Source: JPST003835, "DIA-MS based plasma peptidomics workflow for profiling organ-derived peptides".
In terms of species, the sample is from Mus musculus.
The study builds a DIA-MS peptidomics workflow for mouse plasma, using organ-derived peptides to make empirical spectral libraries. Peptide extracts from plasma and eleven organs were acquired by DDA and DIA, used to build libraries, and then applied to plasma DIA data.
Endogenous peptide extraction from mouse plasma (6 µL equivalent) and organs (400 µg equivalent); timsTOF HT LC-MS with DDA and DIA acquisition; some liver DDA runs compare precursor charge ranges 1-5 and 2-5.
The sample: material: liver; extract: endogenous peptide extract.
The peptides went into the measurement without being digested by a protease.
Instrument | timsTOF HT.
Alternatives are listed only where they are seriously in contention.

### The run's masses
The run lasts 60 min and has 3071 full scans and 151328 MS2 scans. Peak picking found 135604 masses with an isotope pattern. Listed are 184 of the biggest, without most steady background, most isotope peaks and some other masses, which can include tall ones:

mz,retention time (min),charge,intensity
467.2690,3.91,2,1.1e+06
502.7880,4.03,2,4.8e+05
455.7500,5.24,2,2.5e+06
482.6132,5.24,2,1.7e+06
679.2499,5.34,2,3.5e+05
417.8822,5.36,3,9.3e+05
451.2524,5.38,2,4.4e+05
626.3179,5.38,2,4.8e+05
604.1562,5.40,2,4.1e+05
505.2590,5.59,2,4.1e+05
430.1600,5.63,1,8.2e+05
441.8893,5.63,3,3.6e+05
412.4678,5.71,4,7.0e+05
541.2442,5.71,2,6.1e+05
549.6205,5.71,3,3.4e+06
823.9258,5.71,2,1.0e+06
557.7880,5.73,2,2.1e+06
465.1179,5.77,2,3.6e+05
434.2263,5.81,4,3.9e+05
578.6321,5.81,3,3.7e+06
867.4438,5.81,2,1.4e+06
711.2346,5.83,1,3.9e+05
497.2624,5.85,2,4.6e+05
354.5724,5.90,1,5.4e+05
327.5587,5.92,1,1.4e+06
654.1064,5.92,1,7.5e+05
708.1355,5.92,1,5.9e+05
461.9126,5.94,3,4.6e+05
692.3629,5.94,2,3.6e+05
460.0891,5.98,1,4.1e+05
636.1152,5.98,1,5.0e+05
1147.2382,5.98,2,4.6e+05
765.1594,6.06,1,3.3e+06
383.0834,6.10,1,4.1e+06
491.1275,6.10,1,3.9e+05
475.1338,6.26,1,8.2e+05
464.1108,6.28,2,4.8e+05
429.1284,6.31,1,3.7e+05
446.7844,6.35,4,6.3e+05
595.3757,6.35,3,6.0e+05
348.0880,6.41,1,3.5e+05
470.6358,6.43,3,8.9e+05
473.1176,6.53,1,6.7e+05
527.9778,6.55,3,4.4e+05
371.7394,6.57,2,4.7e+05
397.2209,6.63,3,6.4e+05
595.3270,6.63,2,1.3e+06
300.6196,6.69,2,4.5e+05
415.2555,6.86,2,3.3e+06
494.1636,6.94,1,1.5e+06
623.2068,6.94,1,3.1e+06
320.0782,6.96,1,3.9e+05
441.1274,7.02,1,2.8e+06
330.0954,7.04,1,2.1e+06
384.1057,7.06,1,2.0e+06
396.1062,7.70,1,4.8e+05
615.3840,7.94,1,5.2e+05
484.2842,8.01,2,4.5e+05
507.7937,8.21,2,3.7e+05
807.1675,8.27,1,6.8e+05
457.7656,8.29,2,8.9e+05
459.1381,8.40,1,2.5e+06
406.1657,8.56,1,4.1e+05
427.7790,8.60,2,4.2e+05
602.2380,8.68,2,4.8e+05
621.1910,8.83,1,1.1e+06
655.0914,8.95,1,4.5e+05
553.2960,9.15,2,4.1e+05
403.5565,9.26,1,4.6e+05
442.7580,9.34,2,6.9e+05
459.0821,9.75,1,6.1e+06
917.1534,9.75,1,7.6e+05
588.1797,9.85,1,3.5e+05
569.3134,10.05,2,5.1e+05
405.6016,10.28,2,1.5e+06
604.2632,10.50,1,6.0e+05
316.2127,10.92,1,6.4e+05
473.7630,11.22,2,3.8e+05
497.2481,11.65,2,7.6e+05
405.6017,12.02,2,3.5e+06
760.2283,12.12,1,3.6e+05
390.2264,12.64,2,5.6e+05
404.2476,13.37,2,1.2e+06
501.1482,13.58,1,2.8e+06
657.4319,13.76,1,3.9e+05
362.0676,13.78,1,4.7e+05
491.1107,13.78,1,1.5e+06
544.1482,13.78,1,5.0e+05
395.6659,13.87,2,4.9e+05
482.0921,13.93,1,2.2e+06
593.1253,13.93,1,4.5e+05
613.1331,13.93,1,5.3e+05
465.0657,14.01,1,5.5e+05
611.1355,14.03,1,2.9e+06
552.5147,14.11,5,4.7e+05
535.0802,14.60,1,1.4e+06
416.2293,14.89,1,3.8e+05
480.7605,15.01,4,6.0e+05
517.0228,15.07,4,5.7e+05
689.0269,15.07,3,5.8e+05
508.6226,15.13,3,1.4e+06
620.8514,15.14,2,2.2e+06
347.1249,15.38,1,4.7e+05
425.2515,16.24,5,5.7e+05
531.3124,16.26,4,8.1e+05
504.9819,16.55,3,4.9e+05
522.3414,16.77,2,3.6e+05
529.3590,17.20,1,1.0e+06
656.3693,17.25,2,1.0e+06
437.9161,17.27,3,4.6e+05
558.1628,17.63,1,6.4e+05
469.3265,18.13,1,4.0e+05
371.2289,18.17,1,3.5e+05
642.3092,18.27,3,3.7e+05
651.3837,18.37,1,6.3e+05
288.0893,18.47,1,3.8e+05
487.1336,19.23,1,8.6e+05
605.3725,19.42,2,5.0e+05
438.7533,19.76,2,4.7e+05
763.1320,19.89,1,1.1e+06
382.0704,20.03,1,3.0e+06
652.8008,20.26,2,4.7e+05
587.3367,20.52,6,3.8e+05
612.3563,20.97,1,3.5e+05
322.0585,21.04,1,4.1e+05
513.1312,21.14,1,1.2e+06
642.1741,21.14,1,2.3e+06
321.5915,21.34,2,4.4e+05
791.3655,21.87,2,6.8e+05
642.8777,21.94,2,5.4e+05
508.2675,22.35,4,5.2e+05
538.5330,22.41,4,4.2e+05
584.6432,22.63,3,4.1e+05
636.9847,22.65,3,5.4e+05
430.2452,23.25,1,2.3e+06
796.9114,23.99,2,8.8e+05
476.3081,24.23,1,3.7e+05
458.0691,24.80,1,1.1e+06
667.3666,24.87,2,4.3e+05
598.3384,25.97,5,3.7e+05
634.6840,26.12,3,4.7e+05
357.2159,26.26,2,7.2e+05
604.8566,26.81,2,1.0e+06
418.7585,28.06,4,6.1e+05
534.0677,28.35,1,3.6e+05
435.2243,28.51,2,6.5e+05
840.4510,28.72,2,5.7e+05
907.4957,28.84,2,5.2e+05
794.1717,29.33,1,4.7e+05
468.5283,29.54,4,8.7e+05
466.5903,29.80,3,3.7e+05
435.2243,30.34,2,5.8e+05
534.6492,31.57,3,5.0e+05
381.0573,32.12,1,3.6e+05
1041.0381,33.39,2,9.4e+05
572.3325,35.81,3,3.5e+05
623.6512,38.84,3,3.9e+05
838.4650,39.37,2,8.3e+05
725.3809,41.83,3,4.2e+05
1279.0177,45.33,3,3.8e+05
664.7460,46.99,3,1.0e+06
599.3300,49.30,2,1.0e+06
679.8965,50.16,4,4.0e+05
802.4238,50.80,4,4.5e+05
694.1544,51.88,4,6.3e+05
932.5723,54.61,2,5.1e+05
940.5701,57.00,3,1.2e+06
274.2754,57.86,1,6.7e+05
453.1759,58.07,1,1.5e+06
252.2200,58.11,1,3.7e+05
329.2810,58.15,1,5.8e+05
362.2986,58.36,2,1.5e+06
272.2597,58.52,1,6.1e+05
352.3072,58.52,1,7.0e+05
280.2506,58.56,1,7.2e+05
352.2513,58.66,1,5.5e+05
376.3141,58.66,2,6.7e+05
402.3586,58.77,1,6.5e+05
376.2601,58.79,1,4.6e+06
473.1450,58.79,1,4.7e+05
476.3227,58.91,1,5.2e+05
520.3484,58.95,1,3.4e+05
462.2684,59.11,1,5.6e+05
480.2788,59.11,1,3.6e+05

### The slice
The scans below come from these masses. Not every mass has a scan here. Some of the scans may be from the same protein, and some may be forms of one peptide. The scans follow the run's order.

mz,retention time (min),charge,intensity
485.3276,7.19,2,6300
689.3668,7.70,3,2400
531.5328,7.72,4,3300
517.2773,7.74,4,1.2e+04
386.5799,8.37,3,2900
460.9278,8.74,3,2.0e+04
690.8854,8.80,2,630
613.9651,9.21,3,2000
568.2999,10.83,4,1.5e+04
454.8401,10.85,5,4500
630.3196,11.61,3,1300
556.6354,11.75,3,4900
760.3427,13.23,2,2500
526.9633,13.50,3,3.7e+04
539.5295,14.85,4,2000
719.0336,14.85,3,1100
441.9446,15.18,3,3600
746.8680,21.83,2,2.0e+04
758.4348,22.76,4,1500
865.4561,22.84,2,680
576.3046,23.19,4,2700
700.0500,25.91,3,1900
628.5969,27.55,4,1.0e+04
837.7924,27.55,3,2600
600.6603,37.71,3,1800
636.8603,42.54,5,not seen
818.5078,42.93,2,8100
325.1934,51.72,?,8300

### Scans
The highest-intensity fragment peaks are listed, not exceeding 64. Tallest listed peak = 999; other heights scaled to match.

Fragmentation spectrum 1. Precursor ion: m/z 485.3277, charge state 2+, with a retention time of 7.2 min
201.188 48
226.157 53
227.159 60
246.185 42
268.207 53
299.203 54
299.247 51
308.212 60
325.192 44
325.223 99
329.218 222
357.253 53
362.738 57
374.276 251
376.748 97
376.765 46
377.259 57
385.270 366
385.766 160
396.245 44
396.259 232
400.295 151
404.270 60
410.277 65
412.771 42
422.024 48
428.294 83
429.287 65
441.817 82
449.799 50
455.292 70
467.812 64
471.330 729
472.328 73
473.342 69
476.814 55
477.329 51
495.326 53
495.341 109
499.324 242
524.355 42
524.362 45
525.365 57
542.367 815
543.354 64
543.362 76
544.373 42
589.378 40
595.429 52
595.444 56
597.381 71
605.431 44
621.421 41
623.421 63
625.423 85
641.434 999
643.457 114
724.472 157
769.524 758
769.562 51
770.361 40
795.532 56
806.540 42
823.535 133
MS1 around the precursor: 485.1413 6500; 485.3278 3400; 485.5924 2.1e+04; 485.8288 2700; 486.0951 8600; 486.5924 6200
Matched peaks:
| m/z | ion |
|---|---|
| 246.185 | y2 +VK |
| 374.276 | y3 +K |
| 471.330 | y4 +P |
| 542.367 | y5 +A |
| 641.434 | y6 +V |
| 769.524 | y7 +K |
| 385.270 | y7++ |
| 441.817 | y8++ +L |
| 329.218 | b3 +SLK |
| 428.294 | b4 +V |
| 499.324 | b5 +A |
| 724.472 | b7 +PK |
| 362.738 | b7++ |
| 823.535 | b8 +V |
| 357.253 | y3-NH3 |
| 376.748 | y7-NH3++ |
| 410.277 | b4-H2O |
| 400.295 | a4 |
| 476.814 | parent-NH3++ |
| 226.157 | PK internal |
| 325.223 | PKV internal |
| 396.259 | KVAP internal |
Shortlist:
1. SLKVAPKVK: 0.99
Source protein: Cytochrome b-c1 complex subunit 2, mitochondrial (Uqcrc2, Q9DB77)

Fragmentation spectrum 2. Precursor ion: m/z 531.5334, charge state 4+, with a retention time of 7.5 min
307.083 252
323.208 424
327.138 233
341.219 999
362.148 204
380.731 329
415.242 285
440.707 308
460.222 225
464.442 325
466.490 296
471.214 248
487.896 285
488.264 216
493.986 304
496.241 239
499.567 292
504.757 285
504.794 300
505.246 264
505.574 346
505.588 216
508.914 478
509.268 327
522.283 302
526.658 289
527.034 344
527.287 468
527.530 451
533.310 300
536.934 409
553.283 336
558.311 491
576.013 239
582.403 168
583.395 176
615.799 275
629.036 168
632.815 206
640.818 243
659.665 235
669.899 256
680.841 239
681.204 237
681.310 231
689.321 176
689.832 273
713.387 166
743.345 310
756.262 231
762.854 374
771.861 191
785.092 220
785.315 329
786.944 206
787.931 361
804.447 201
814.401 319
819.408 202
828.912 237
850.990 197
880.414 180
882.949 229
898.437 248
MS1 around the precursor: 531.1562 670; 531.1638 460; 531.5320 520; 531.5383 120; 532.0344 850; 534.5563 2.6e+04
Matched peaks:
| m/z | ion |
|---|---|
| 341.219 | y3 +PPK |
| 582.403 | y5 +LK |
| 558.311 | y10++ |
| 415.242 | y11+++ +K |
| 743.345 | b7 |
| 880.414 | b8 +H |
| 440.707 | b8++ |
| 504.757 | b9++ +K |
| 553.283 | b10++ +P |
| 689.832 | b13++ +GTD |
| 460.222 | b13+++ |
| 659.665 | b18+++ |
| 323.208 | y3-H2O |
| 496.241 | b9-NH3++ |
| 681.310 | b13-NH3++ |
| 762.854 | b14-NH3++ |
| 882.949 | b16-H2O++ |
| 527.034 | parent-H2O++++ |
| 527.287 | parent-H2O++++ 13C |
Shortlist:
1. GTQREGNHKPGTDYLKPPK: 0.90
Source protein: Arginase-1 (Arg1, Q61176)

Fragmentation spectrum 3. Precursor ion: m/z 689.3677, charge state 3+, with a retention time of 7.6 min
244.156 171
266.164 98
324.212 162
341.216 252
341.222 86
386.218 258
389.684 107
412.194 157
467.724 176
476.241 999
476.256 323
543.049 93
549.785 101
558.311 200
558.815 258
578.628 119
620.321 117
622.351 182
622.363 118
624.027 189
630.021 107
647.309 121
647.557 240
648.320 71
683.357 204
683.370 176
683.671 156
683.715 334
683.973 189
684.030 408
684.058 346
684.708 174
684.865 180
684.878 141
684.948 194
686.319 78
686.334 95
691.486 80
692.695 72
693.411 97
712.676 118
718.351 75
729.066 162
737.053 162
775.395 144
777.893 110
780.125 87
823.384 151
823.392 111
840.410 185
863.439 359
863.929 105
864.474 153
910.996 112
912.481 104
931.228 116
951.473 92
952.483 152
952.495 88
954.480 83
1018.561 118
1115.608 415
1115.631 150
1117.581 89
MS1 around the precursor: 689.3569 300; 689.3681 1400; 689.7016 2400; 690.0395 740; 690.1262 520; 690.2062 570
Against scan 2, the neutral mass is about 57.02 Da lighter. Recurring here: scan 2's y3 and y10++. Shifted by that mass, divided by the ion's charge: scan 2's b7 to 686.319 (b6 here), b8 to 823.384 (b7 here), b8++ to 412.194 (b7++ here), b9++ to 476.241 (b8++ here).
Matched peaks:
| m/z | ion |
|---|---|
| 341.216 | y3 +PPK |
| 1018.561 | y9 |
| 1115.608 | y10 +P |
| 558.311 | y10++ |
| 622.351 | y11++ +K |
| 386.218 | b3 +TQR |
| 686.319 | b6 +EGN |
| 823.384 | b7 +H |
| 412.194 | b7++ |
| 951.473 | b8 +K |
| 476.241 | b8++ |
| 863.439 | b15++ |
| 549.785 | y10-NH3++ |
| 467.724 | b8-NH3++ |
| 683.357 | parent-H2O+++ |
| 558.815 | y10++ 13C |
Shortlist:
1. TQREGNHKPGTDYLKPPK: 0.90
Source protein: Arginase-1 (Arg1, Q61176)

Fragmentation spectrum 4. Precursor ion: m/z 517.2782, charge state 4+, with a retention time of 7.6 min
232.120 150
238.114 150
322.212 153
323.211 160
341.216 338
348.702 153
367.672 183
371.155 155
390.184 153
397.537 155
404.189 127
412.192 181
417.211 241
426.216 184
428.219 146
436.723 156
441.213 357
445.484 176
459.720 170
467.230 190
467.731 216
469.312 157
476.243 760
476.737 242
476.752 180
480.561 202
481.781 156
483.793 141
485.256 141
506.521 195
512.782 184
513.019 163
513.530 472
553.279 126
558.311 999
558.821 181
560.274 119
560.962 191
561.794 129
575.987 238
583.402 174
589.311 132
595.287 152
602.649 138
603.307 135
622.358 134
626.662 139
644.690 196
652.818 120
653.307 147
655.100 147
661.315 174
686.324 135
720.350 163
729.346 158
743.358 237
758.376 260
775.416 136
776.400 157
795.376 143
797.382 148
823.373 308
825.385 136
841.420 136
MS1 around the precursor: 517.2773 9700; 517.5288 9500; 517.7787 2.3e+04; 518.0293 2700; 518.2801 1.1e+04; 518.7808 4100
The same neutral mass as scan 3, in a different charge state and at about the same time. Shared peaks include scan 3's b6, b7, b7++, b8++, y3, y10++ and y11++.
Matched peaks:
| m/z | ion |
|---|---|
| 341.216 | y3 +PPK |
| 469.312 | y4 +K |
| 558.311 | y10++ |
| 622.358 | y11++ +K |
| 560.962 | y15+++ |
| 686.324 | b6 |
| 823.373 | b7 +H |
| 412.192 | b7++ |
| 476.243 | b8++ +K |
| 553.279 | b10++ +PG |
| 661.315 | b12++ +TD |
| 441.213 | b12+++ |
| 467.230 | b8-H2O++ |
| 467.731 | b8-NH3++ |
| 595.287 | b11-NH3++ |
| 512.782 | parent-H2O++++ |
| 513.019 | parent-NH3++++ |
| 371.155 | PGTD internal |
Shortlist:
1. TQREGNHKPGTDYLKPPK: 0.90
Source protein: Arginase-1 (Arg1, Q61176)

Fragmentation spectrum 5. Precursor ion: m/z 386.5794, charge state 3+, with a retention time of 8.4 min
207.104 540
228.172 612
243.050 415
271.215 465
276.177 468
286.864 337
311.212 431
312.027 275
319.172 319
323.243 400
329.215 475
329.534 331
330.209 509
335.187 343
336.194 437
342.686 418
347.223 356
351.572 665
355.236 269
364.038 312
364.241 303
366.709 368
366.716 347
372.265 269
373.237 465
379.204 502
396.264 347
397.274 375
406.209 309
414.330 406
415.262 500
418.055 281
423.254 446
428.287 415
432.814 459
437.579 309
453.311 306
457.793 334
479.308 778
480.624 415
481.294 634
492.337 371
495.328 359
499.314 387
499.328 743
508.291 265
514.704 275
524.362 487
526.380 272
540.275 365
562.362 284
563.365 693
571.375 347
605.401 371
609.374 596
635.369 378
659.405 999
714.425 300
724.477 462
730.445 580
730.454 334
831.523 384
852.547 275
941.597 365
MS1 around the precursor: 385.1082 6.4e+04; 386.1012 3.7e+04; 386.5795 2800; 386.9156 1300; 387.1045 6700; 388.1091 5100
Compared with scan 1, the neutral mass is about 188.08 Da heavier. The peaks in common include that scan's b3, b4, b5 and b7. Moved by the same mass, divided by the ion's charge: scan 1's y3 to 562.362 (y5 here), y4 to 659.405 (y6 here), y5 to 730.445 (y7 here), y7++ to 479.308 (y9++ here).
Matched peaks:
| m/z | ion |
|---|---|
| 335.187 | y3 +KTS |
| 562.362 | y5 +KV |
| 659.405 | y6 +P |
| 330.209 | y6++ |
| 730.445 | y7 +A |
| 415.262 | y8++ +V |
| 479.308 | y9++ +K |
| 329.215 | b3 +SLK |
| 428.287 | b4 +V |
| 499.328 | b5 +A |
| 724.477 | b7 +PK |
| 311.212 | b3-H2O |
| 396.264 | KVAP internal |
Shortlist:
1. SLKVAPKVKTS: 0.99
Source protein: Cytochrome b-c1 complex subunit 2, mitochondrial (Uqcrc2, Q9DB77)

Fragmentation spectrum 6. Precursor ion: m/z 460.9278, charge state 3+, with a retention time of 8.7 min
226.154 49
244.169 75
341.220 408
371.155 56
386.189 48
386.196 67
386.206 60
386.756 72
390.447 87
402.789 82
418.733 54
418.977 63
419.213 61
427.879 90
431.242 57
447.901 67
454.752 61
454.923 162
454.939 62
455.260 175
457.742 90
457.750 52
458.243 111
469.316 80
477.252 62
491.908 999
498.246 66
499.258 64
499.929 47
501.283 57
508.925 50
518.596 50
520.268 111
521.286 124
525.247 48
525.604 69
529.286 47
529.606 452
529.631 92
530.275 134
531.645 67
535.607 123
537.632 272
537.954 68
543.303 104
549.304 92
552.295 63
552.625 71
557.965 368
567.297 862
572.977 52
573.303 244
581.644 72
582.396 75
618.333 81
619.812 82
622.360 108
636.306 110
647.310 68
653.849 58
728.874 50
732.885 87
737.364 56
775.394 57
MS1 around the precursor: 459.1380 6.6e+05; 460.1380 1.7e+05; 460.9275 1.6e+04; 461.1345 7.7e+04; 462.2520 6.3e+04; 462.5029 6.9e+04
Compared with scan 4, the neutral mass is about 685.32 Da lighter. Shared peaks include scan 4's y3, y4 and y11++.
Matched peaks:
| m/z | ion |
|---|---|
| 244.169 | y2 +PK |
| 341.220 | y3 +P |
| 469.316 | y4 +K |
| 582.396 | y5 +L |
| 622.360 | y11++ |
| 521.286 | b5 |
| 226.154 | y2-H2O |
| 549.304 | y10-H2O++ |
| 454.923 | parent-H2O+++ |
| 455.260 | parent-H2O+++ 13C |
Shortlist:
1. HKPGTDYLKPPK: 0.99
Source protein: Arginase-1 (Arg1, Q61176)

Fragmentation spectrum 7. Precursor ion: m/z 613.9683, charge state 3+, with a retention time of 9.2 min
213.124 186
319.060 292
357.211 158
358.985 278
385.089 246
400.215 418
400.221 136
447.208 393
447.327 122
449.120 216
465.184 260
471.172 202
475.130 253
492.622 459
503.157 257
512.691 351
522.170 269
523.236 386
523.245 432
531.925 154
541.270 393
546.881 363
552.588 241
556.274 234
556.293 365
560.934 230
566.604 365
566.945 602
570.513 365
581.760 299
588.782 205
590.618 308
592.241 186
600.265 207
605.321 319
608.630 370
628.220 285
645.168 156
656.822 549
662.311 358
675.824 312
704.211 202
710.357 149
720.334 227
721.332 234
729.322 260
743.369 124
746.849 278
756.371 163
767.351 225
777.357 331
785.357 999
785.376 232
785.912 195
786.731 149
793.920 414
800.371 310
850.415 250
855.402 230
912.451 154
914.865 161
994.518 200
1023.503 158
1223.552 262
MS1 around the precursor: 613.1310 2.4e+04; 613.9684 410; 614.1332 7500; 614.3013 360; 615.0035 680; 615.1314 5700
Matched peaks:
| m/z | ion |
|---|---|
| 600.265 | y5 |
| 756.371 | y6 +R |
| 912.451 | y8 +GV |
| 556.274 | y10++ +AQ |
| 785.357 | y14++ |
| 566.604 | y15+++ +K |
| 400.221 | b4 |
| 800.371 | b8 |
| 746.849 | b14++ |
| 1023.503 | y9-NH3 |
| 1223.552 | y11-NH3 |
Shortlist:
1. AAKEEAEAQGVRDHESL: 0.99
Source protein: Hepatoma-derived growth factor (Hdgf, P51859)

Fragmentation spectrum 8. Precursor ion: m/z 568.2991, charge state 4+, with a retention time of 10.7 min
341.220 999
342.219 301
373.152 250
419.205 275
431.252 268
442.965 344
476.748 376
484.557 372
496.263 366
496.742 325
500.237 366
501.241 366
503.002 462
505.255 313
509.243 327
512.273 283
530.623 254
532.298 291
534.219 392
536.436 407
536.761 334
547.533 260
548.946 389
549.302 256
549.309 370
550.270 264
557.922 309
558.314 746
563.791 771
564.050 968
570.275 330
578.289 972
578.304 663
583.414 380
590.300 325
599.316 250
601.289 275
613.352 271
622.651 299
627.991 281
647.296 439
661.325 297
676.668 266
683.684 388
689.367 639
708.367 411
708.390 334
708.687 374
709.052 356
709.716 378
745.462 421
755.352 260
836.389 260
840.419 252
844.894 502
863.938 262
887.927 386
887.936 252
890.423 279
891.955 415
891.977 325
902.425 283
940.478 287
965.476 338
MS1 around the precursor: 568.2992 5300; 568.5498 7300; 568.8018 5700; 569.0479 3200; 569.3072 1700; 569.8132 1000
Compared with scan 2, the neutral mass is about 147.06 Da heavier. The peaks in common include that scan's y3 and y10++. Moved by the same mass, divided by the ion's charge: scan 2's b7 to 890.423 (b8 here), b9++ to 578.289 (b10++ here), b13+++ to 509.243 (b14+++ here), b18+++ to 708.687 (b19+++ here).
Matched peaks:
| m/z | ion |
|---|---|
| 341.220 | y3 +PPK |
| 745.462 | y6 +YLK |
| 558.314 | y10++ |
| 689.367 | y18+++ |
| 708.367 | y19+++ +G |
| 590.300 | b5 |
| 890.423 | b8 +EGN |
| 578.289 | b10++ +HK |
| 509.243 | b14+++ |
| 844.894 | b15++ +Y |
| 601.289 | b16+++ +L |
| 965.476 | b17++ +K |
| 708.687 | b19+++ +PP |
| 549.302 | y10-H2O++ |
| 613.352 | y11-H2O++ |
| 836.389 | b15-NH3++ |
| 563.791 | parent-H2O++++ |
| 564.050 | parent-NH3++++ |
| 534.219 | PGTDY internal |
Shortlist:
1. FGTQREGNHKPGTDYLKPPK: 0.99
Source protein: Arginase-1 (Arg1, Q61176)

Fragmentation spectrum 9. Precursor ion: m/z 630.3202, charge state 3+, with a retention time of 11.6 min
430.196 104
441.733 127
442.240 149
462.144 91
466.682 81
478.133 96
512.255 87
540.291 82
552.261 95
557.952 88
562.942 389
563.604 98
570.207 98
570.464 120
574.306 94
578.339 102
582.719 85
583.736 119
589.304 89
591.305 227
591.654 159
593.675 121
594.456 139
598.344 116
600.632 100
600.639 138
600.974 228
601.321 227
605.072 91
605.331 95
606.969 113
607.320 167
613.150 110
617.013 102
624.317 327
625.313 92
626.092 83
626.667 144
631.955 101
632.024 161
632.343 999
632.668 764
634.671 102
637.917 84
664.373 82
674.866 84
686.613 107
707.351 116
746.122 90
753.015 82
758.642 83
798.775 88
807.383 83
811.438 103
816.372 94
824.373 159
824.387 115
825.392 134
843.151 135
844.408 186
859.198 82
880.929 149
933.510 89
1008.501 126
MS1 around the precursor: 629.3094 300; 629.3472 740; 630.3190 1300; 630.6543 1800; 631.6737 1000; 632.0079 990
Matched peaks:
| m/z | ion |
|---|---|
| 512.255 | y5 |
| 441.733 | y8++ +VRD |
| 824.387 | y14++ |
| 880.929 | y15++ +L |
| 624.317 | parent-H2O+++ |
Shortlist:
1. KLKETEYDVRDHGDLA: 0.90
Source protein: Arginase-1 (Arg1, Q61176)

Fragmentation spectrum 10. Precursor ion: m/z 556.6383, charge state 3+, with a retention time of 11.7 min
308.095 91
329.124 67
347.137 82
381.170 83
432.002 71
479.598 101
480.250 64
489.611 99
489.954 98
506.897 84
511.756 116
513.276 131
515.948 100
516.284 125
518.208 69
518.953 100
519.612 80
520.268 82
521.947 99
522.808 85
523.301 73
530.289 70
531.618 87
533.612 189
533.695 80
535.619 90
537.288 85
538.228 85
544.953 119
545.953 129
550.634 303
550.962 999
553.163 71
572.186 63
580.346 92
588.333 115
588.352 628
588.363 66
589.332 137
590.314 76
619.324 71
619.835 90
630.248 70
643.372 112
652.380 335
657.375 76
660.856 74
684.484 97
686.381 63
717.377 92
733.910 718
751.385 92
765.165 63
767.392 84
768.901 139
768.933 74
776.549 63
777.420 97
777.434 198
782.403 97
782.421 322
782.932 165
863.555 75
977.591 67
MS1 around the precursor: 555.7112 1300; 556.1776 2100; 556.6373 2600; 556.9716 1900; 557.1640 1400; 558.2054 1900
Matched peaks:
| m/z | ion |
|---|---|
| 863.555 | y7 |
| 977.591 | y8 +N |
| 588.352 | y10++ +PT |
| 652.380 | y11++ +Q |
| 733.910 | y12++ +Y |
| 489.611 | y12+++ |
| 777.420 | y13++ +S |
| 768.901 | b13++ |
| 643.372 | y11-H2O++ |
| 347.137 | b3-H2O |
| 550.634 | parent-H2O+++ |
| 550.962 | parent-NH3+++ |
Shortlist:
1. NSYQPTNKGRYKVL: 0.99
Source protein: Probable ATP-dependent RNA helicase DDX46 (Ddx46, Q569Z5)

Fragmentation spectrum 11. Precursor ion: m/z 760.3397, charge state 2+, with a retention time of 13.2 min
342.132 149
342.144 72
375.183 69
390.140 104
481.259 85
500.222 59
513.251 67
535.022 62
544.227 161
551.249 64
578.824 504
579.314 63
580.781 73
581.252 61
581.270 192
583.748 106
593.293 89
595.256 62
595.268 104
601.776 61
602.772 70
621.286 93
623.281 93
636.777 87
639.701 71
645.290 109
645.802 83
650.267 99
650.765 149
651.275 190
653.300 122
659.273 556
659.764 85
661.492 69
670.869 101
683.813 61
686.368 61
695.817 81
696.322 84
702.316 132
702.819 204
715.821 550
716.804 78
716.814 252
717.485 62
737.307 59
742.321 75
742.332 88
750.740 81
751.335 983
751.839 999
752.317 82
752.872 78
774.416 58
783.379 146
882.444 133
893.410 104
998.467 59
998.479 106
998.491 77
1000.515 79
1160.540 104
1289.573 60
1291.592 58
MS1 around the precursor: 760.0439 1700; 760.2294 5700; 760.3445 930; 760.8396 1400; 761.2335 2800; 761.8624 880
Matched peaks:
| m/z | ion |
|---|---|
| 375.183 | y4 |
| 783.379 | y7 +RDH |
| 882.444 | y8 +V |
| 1160.540 | y10 +YD |
| 580.781 | y10++ |
| 1289.573 | y11 +E |
| 645.290 | y11++ |
| 695.817 | y12++ +T |
| 737.307 | b6 |
| 893.410 | b7 +R |
| 659.273 | b11++ |
| 715.821 | b12++ +L |
| 636.777 | y11-NH3++ |
| 342.132 | b3-H2O |
| 650.267 | b11-H2O++ |
| 650.765 | b11-NH3++ |
| 751.335 | parent-H2O++ |
| 696.322 | y12++ 13C |
| 751.839 | parent-H2O++ 13C |
Shortlist:
1. ETEYDVRDHGDLA: 0.99
Source protein: Arginase-1 (Arg1, Q61176)

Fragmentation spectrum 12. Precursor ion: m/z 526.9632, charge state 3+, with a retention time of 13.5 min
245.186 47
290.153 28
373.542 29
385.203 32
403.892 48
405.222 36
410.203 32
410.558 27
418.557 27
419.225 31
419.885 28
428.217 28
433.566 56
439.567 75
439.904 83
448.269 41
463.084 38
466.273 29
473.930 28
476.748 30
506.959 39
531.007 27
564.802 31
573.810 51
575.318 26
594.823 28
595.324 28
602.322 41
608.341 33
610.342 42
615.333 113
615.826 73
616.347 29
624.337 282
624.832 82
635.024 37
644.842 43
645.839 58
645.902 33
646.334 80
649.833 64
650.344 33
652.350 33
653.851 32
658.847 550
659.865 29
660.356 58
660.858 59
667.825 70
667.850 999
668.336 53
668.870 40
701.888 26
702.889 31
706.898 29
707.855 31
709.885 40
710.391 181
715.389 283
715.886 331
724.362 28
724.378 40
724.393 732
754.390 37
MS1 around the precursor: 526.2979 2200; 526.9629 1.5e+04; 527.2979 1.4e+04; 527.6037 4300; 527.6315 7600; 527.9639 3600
Matched peaks:
| m/z | ion |
|---|---|
| 245.186 | y2 +LL |
| 573.810 | b11++ |
| 624.337 | b12++ +T |
| 667.850 | b13++ +S |
| 724.393 | b14++ +L |
| 668.870 | y12-NH3++ |
| 564.802 | b11-H2O++ |
| 615.333 | b12-H2O++ |
| 615.826 | b12-NH3++ |
| 658.847 | b13-H2O++ |
| 715.389 | b14-H2O++ |
| 715.886 | b14-NH3++ |
| 405.222 | GPHI internal |
Shortlist:
1. AGPHIKRGNNTTSLL: 0.90
Source protein: Cytochrome b-c1 complex subunit 2, mitochondrial (Uqcrc2, Q9DB77)

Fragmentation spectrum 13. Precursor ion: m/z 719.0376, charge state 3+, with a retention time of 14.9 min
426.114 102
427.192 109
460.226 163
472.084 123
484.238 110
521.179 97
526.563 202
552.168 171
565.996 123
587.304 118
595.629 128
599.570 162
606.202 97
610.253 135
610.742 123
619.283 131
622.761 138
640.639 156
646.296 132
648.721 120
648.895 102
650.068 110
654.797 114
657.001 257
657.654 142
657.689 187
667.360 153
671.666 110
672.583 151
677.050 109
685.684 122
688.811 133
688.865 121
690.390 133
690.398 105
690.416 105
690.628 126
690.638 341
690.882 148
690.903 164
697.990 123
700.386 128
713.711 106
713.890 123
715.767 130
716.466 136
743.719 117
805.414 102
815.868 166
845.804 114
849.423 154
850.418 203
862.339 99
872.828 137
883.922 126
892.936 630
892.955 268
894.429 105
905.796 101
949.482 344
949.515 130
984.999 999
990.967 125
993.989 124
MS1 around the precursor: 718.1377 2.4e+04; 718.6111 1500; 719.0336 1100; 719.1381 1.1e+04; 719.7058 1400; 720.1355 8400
Matched peaks:
| m/z | ion |
|---|---|
| 849.423 | y15++ |
| 892.936 | y16++ +S |
| 949.482 | y17++ +L |
| 984.999 | y18++ +A |
| 657.001 | y18+++ |
| 688.811 | b13++ |
| 883.922 | y16-H2O++ |
| 850.418 | b9-NH3 |
Shortlist:
1. SVALSGTNHEHDQPAHLTLK: 0.90
Source protein: Electron transfer flavoprotein-ubiquinone oxidoreductase, mitochondrial (Etfdh, Q921G7)

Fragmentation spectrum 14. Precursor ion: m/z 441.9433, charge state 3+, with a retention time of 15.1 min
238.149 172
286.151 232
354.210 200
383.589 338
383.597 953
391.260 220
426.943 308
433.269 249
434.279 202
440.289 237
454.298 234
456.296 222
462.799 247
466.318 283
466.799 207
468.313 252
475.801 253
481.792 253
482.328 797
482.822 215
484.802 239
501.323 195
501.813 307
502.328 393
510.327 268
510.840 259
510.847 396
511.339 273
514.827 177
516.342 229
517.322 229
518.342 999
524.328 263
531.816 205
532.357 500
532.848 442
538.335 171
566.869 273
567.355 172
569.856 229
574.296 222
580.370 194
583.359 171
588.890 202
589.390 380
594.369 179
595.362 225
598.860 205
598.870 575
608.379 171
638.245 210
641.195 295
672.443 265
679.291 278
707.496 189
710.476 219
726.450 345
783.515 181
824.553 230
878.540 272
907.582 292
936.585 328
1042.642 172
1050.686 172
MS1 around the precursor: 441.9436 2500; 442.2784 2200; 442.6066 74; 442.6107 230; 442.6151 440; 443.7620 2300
Matched peaks:
| m/z | ion |
|---|---|
| 569.856 | y11++ |
| 354.210 | b4 |
| 538.335 | b6 +AL |
| 475.801 | b10++ |
| 588.890 | b12++ +LL |
| 466.799 | b10-H2O++ |
| 580.370 | b12-NH3++ |
Shortlist:
1. KGPAALRKAGLLE: 0.90
Source protein: Arginase-1 (Arg1, Q61176)

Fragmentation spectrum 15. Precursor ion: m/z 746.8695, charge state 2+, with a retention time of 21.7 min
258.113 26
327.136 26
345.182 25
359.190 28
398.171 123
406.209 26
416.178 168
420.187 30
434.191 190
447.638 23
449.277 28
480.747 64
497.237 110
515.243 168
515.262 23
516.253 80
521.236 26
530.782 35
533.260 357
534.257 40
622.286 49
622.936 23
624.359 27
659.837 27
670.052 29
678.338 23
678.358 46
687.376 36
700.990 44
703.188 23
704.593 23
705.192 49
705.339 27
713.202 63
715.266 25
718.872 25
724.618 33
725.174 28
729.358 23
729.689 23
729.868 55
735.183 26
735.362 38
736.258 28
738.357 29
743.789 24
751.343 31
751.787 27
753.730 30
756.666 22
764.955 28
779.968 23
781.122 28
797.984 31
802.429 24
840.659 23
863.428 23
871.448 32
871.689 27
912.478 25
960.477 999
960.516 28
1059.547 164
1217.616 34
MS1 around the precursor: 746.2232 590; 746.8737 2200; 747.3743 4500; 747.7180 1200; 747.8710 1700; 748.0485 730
Matched peaks:
| m/z | ion |
|---|---|
| 420.187 | y3 +HYT |
| 521.236 | y4 +T |
| 622.286 | y5 +T |
| 735.362 | y6 +I |
| 863.428 | y7 +Q |
| 960.477 | y8 +P |
| 480.747 | y8++ |
| 1059.547 | y9 +V |
| 1217.616 | y11 +SA |
| 659.837 | y12++ +T |
| 434.191 | b5 |
| 533.260 | b6 +V |
| 871.448 | b9 +PQI |
| 258.113 | b3-H2O |
| 416.178 | b5-H2O |
| 515.243 | b6-H2O |
| 678.338 | b13-H2O++ |
| 738.357 | parent-NH3++ |
| 359.190 | TSAV internal |
| 678.358 | PQITTH internal |
Shortlist:
1. SSTSAVPQITTHYT: 0.99
Source protein: Electron transfer flavoprotein-ubiquinone oxidoreductase, mitochondrial (Etfdh, Q921G7)

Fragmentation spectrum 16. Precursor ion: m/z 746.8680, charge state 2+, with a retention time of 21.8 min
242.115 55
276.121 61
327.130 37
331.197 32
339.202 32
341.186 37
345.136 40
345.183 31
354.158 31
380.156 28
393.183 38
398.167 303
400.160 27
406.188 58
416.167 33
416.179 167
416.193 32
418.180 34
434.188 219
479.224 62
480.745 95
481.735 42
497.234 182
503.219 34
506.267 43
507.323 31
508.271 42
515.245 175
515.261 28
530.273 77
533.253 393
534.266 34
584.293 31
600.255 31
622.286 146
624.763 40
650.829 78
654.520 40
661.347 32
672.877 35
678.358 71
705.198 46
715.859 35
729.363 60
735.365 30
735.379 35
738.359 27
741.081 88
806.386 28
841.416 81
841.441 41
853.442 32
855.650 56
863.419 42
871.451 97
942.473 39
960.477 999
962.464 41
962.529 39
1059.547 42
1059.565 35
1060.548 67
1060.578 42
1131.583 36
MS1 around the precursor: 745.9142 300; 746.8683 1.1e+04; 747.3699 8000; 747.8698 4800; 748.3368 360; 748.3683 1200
The same precursor as scan 15 and at about the same time. The peaks in common include scan 15's b6, b9, y5, y6, y7, y8, y8++ and y9.
Matched peaks:
| m/z | ion |
|---|---|
| 622.286 | y5 |
| 735.365 | y6 +I |
| 863.419 | y7 +Q |
| 960.477 | y8 +P |
| 480.745 | y8++ |
| 1059.547 | y9 +V |
| 530.273 | y9++ |
| 276.121 | b3 +SST |
| 434.188 | b5 +SA |
| 533.253 | b6 +V |
| 871.451 | b9 +PQI |
| 503.219 | y4-H2O |
| 942.473 | y8-H2O |
| 650.829 | y12-H2O++ |
| 345.136 | b4-H2O |
| 416.179 | b5-H2O |
| 515.245 | b6-H2O |
| 853.442 | b9-H2O |
| 738.359 | parent-NH3++ |
| 339.202 | PQI internal |
| 678.358 | PQITTH internal |
Shortlist:
1. SSTSAVPQITTHYT: 0.90
Source protein: Electron transfer flavoprotein-ubiquinone oxidoreductase, mitochondrial (Etfdh, Q921G7)

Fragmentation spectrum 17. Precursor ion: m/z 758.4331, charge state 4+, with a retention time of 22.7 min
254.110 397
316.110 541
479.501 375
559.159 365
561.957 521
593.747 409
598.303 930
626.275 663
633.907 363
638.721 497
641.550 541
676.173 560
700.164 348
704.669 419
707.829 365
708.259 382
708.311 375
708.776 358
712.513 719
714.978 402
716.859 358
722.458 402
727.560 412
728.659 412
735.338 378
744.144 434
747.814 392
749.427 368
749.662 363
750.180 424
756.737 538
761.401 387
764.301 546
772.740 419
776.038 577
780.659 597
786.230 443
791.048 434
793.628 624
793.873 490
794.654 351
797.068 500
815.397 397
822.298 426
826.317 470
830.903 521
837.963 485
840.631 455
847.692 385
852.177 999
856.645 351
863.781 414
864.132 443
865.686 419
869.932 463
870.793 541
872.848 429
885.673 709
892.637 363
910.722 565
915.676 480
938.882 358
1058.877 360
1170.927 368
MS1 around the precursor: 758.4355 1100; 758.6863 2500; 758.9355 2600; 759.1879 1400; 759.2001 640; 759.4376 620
Matched peaks: no ion series assigned
Shortlist: no confident match

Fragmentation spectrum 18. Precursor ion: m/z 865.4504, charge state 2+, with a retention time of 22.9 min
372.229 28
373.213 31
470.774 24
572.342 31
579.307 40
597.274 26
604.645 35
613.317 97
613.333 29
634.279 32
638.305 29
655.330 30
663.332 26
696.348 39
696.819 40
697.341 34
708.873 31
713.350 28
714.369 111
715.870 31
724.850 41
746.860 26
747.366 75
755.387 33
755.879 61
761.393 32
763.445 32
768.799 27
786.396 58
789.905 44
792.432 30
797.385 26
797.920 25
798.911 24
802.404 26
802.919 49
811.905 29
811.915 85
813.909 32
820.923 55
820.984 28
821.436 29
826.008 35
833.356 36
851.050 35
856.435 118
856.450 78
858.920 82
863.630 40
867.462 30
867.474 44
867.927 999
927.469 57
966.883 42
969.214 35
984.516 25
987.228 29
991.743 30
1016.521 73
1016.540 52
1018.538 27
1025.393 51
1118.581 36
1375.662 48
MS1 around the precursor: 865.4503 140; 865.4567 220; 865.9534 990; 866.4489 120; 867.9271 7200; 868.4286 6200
Matched peaks:
| m/z | ion |
|---|---|
| 1016.521 | y9 |
| 1375.662 | y12 +EET |
| 613.317 | b5 |
| 714.369 | b6 +T |
| 663.332 | b11++ |
| 820.923 | b14++ +TTI |
| 696.348 | b6-H2O |
| 697.341 | b6-NH3 |
| 755.387 | b13-H2O++ |
| 755.879 | b13-NH3++ |
| 811.915 | b14-H2O++ |
| 856.435 | parent-H2O++ |
| 713.350 | PEEKQT internal |
Shortlist:
1. QLLEETPEEKQTTIA: 0.90
Source protein: Platelet-activating factor acetylhydrolase IB subunit alpha2 (Pafah1b2, Q61206)

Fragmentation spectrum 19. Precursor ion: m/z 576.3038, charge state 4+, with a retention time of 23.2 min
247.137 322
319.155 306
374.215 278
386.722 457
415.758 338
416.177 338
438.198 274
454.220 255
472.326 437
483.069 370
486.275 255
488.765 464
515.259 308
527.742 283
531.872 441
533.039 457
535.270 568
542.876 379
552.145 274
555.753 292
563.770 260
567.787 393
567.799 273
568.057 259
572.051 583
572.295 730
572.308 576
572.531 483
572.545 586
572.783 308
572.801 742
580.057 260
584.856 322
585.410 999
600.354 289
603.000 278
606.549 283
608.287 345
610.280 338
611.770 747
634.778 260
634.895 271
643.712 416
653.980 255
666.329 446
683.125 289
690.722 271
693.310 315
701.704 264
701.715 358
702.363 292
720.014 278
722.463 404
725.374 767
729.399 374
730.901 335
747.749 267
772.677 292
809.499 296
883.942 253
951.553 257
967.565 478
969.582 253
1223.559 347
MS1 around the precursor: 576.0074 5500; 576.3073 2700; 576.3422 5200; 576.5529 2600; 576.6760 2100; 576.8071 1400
Matched peaks:
| m/z | ion |
|---|---|
| 472.326 | y4 |
| 585.410 | y5 +L |
| 722.463 | y6 +H |
| 809.499 | y7 +S |
| 967.565 | y9 +GT |
| 701.704 | y19+++ |
| 725.374 | y20+++ +A |
| 454.220 | b8++ |
| 611.770 | b11++ +SNN |
| 572.051 | parent-NH3++++ |
Shortlist:
1. KAGSRYEDSNNLGTSHLLRLA: 0.90
Source protein: Cytochrome b-c1 complex subunit 2, mitochondrial (Uqcrc2, Q9DB77)

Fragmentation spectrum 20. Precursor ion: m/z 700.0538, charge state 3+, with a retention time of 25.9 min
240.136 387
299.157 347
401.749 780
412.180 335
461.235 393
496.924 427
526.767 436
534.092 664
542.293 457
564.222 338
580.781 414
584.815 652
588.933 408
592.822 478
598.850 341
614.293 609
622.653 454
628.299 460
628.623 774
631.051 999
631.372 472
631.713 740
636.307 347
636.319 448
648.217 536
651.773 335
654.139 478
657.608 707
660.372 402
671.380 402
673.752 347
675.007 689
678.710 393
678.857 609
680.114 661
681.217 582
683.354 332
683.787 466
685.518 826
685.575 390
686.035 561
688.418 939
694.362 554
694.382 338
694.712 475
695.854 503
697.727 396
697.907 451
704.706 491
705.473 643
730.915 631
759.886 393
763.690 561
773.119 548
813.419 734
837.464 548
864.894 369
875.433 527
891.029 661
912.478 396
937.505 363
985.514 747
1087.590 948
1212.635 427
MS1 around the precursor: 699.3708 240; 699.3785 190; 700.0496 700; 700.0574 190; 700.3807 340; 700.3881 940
Matched peaks:
| m/z | ion |
|---|---|
| 660.372 | y6 |
| 1087.590 | y10 |
| 985.514 | y19++ |
| 813.419 | b8 |
| 912.478 | b9 +V |
| 584.815 | y11-H2O++ |
| 694.362 | parent-NH3+++ |
Shortlist:
1. KANEELAGVVAEVQKNGRVS: 0.90
Source protein: Arginase-1 (Arg1, Q61176)

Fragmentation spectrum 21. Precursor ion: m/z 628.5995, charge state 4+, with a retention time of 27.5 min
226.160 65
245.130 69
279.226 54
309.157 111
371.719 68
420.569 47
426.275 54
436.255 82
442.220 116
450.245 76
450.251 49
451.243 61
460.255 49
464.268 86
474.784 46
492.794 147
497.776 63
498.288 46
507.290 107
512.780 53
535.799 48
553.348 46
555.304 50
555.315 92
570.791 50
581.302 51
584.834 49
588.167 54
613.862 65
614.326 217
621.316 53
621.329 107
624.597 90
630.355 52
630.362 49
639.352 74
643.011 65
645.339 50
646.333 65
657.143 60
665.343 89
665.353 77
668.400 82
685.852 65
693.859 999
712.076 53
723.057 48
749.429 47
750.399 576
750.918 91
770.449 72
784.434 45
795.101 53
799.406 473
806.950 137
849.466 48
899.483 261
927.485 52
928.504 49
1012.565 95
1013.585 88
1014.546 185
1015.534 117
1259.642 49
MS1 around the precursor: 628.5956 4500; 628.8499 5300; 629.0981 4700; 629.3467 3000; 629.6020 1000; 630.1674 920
Matched peaks:
| m/z | ion |
|---|---|
| 614.326 | y6 |
| 799.406 | y8 +GQ |
| 927.485 | y9 +K |
| 1014.546 | y10 +S |
| 581.302 | y11++ +F |
| 665.353 | y13++ +AP |
| 693.859 | y14++ +G |
| 750.399 | y15++ +I |
| 806.950 | y16++ +I |
| 723.057 | y21+++ |
| 770.449 | b7 |
| 899.483 | b8 +E |
| 450.245 | b8++ |
| 1012.565 | b9 +I |
| 749.429 | b14++ |
| 621.316 | y12-NH3++ |
| 639.352 | b6-H2O |
| 497.776 | b9-H2O++ |
| 784.434 | b15-NH3++ |
| 245.130 | PF internal |
| 460.255 | PFSK internal |
| 555.315 | PKSLE internal |
| 645.339 | PFSKGQ internal |
| 668.400 | PKSLEI internal |
Shortlist:
1. (ac)-SSKPKSLEIIGAPFSKGQPRGGVE: 0.90
Source protein: Arginase-1 (Arg1, Q61176)

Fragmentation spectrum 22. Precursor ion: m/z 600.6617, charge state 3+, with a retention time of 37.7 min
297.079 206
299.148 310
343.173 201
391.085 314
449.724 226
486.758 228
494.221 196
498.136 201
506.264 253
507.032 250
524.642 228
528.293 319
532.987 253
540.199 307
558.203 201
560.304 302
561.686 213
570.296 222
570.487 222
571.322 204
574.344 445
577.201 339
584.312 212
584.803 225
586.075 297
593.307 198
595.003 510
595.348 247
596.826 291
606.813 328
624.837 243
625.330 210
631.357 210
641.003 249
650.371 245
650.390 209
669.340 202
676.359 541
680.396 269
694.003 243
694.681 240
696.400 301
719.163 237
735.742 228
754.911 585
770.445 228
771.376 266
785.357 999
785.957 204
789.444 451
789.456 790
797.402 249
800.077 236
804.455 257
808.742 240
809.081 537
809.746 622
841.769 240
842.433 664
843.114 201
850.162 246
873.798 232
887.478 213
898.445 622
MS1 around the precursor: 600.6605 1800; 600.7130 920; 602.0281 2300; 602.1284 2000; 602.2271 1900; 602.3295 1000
Matched peaks:
| m/z | ion |
|---|---|
| 676.359 | y6 |
| 789.444 | y7 +I |
| 785.357 | b7 |
| 898.445 | b8 +L |
| 449.724 | b8++ |
| 506.264 | b9++ +I |
| 754.911 | b13++ |
| 804.455 | b14++ +V |
Shortlist:
1. TFHNAVDLIIVREVSS: 0.90
Source protein: Erbin (Erbin, Q80TH2)

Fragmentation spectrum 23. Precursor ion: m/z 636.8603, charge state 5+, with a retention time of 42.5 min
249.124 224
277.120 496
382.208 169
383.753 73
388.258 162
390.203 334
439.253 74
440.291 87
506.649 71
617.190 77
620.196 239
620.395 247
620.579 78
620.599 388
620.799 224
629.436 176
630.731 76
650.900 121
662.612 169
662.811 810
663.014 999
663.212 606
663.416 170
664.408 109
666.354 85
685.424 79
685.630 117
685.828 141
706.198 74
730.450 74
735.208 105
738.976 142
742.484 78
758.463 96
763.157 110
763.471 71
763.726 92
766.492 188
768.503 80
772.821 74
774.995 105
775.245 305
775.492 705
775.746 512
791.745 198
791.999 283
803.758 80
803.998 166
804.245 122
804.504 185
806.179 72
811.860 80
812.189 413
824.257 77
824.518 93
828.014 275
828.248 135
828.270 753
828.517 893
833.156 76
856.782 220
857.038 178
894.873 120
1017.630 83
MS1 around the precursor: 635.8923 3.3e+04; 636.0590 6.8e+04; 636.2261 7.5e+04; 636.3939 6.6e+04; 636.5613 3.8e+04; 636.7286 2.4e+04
Matched peaks: no ion series assigned
Shortlist: unassigned

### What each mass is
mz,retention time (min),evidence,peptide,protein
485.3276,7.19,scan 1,SLKVAPKVK,Uqcrc2
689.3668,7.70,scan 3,TQREGNHKPGTDYLKPPK,Arg1
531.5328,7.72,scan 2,GTQREGNHKPGTDYLKPPK,Arg1
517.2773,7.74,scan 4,TQREGNHKPGTDYLKPPK,Arg1
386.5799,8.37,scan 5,SLKVAPKVKTS,Uqcrc2
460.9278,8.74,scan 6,HKPGTDYLKPPK,Arg1
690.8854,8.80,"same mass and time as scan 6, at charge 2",HKPGTDYLKPPK,Arg1
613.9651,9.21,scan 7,AAKEEAEAQGVRDHESL,Hdgf
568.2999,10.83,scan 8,FGTQREGNHKPGTDYLKPPK,Arg1
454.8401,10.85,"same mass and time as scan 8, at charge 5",FGTQREGNHKPGTDYLKPPK,Arg1
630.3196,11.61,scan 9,KLKETEYDVRDHGDLA,Arg1
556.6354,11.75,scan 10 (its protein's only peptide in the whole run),NSYQPTNKGRYKVL,Ddx46 (rests on one peptide)
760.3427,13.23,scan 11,ETEYDVRDHGDLA,Arg1
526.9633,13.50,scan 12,AGPHIKRGNNTTSLL,Uqcrc2
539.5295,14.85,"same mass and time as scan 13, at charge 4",SVALSGTNHEHDQPAHLTLK,Etfdh
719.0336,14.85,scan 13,SVALSGTNHEHDQPAHLTLK,Etfdh
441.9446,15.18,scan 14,KGPAALRKAGLLE,Arg1
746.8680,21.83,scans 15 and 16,SSTSAVPQITTHYT,Etfdh
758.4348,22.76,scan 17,unassigned,-
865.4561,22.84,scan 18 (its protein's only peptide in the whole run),QLLEETPEEKQTTIA,Pafah1b2 (rests on one peptide)
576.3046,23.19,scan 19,KAGSRYEDSNNLGTSHLLRLA,Uqcrc2
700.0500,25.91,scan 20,KANEELAGVVAEVQKNGRVS,Arg1
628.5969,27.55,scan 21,(ac)-SSKPKSLEIIGAPFSKGQPRGGVE,Arg1
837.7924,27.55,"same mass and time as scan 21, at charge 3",(ac)-SSKPKSLEIIGAPFSKGQPRGGVE,Arg1
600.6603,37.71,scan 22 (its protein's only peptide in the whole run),TFHNAVDLIIVREVSS,Erbin (rests on one peptide)
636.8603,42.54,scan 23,unassigned,-
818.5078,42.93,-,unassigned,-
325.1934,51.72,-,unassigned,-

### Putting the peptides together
- Scans 1, 5, 12 and 19: 4 peptides of Cytochrome b-c1 complex subunit 2, mitochondrial (Uqcrc2, Q9DB77). These scans cover residues 15-25, 66-86 and 295-309 of its 453 residues.
- Scans 2, 3, 4, 6, 8, 9, 11, 14, 20 and 21: 9 peptides of Arginase-1 (Arg1, Q61176). These scans cover residues 2-54, 75-94 and 304-323 of its 323 residues.
- Scans 13, 15 and 16: 2 peptides of Electron transfer flavoprotein-ubiquinone oxidoreductase, mitochondrial (Etfdh, Q921G7). These scans cover residues 33-46 and 520-539 of its 616 residues.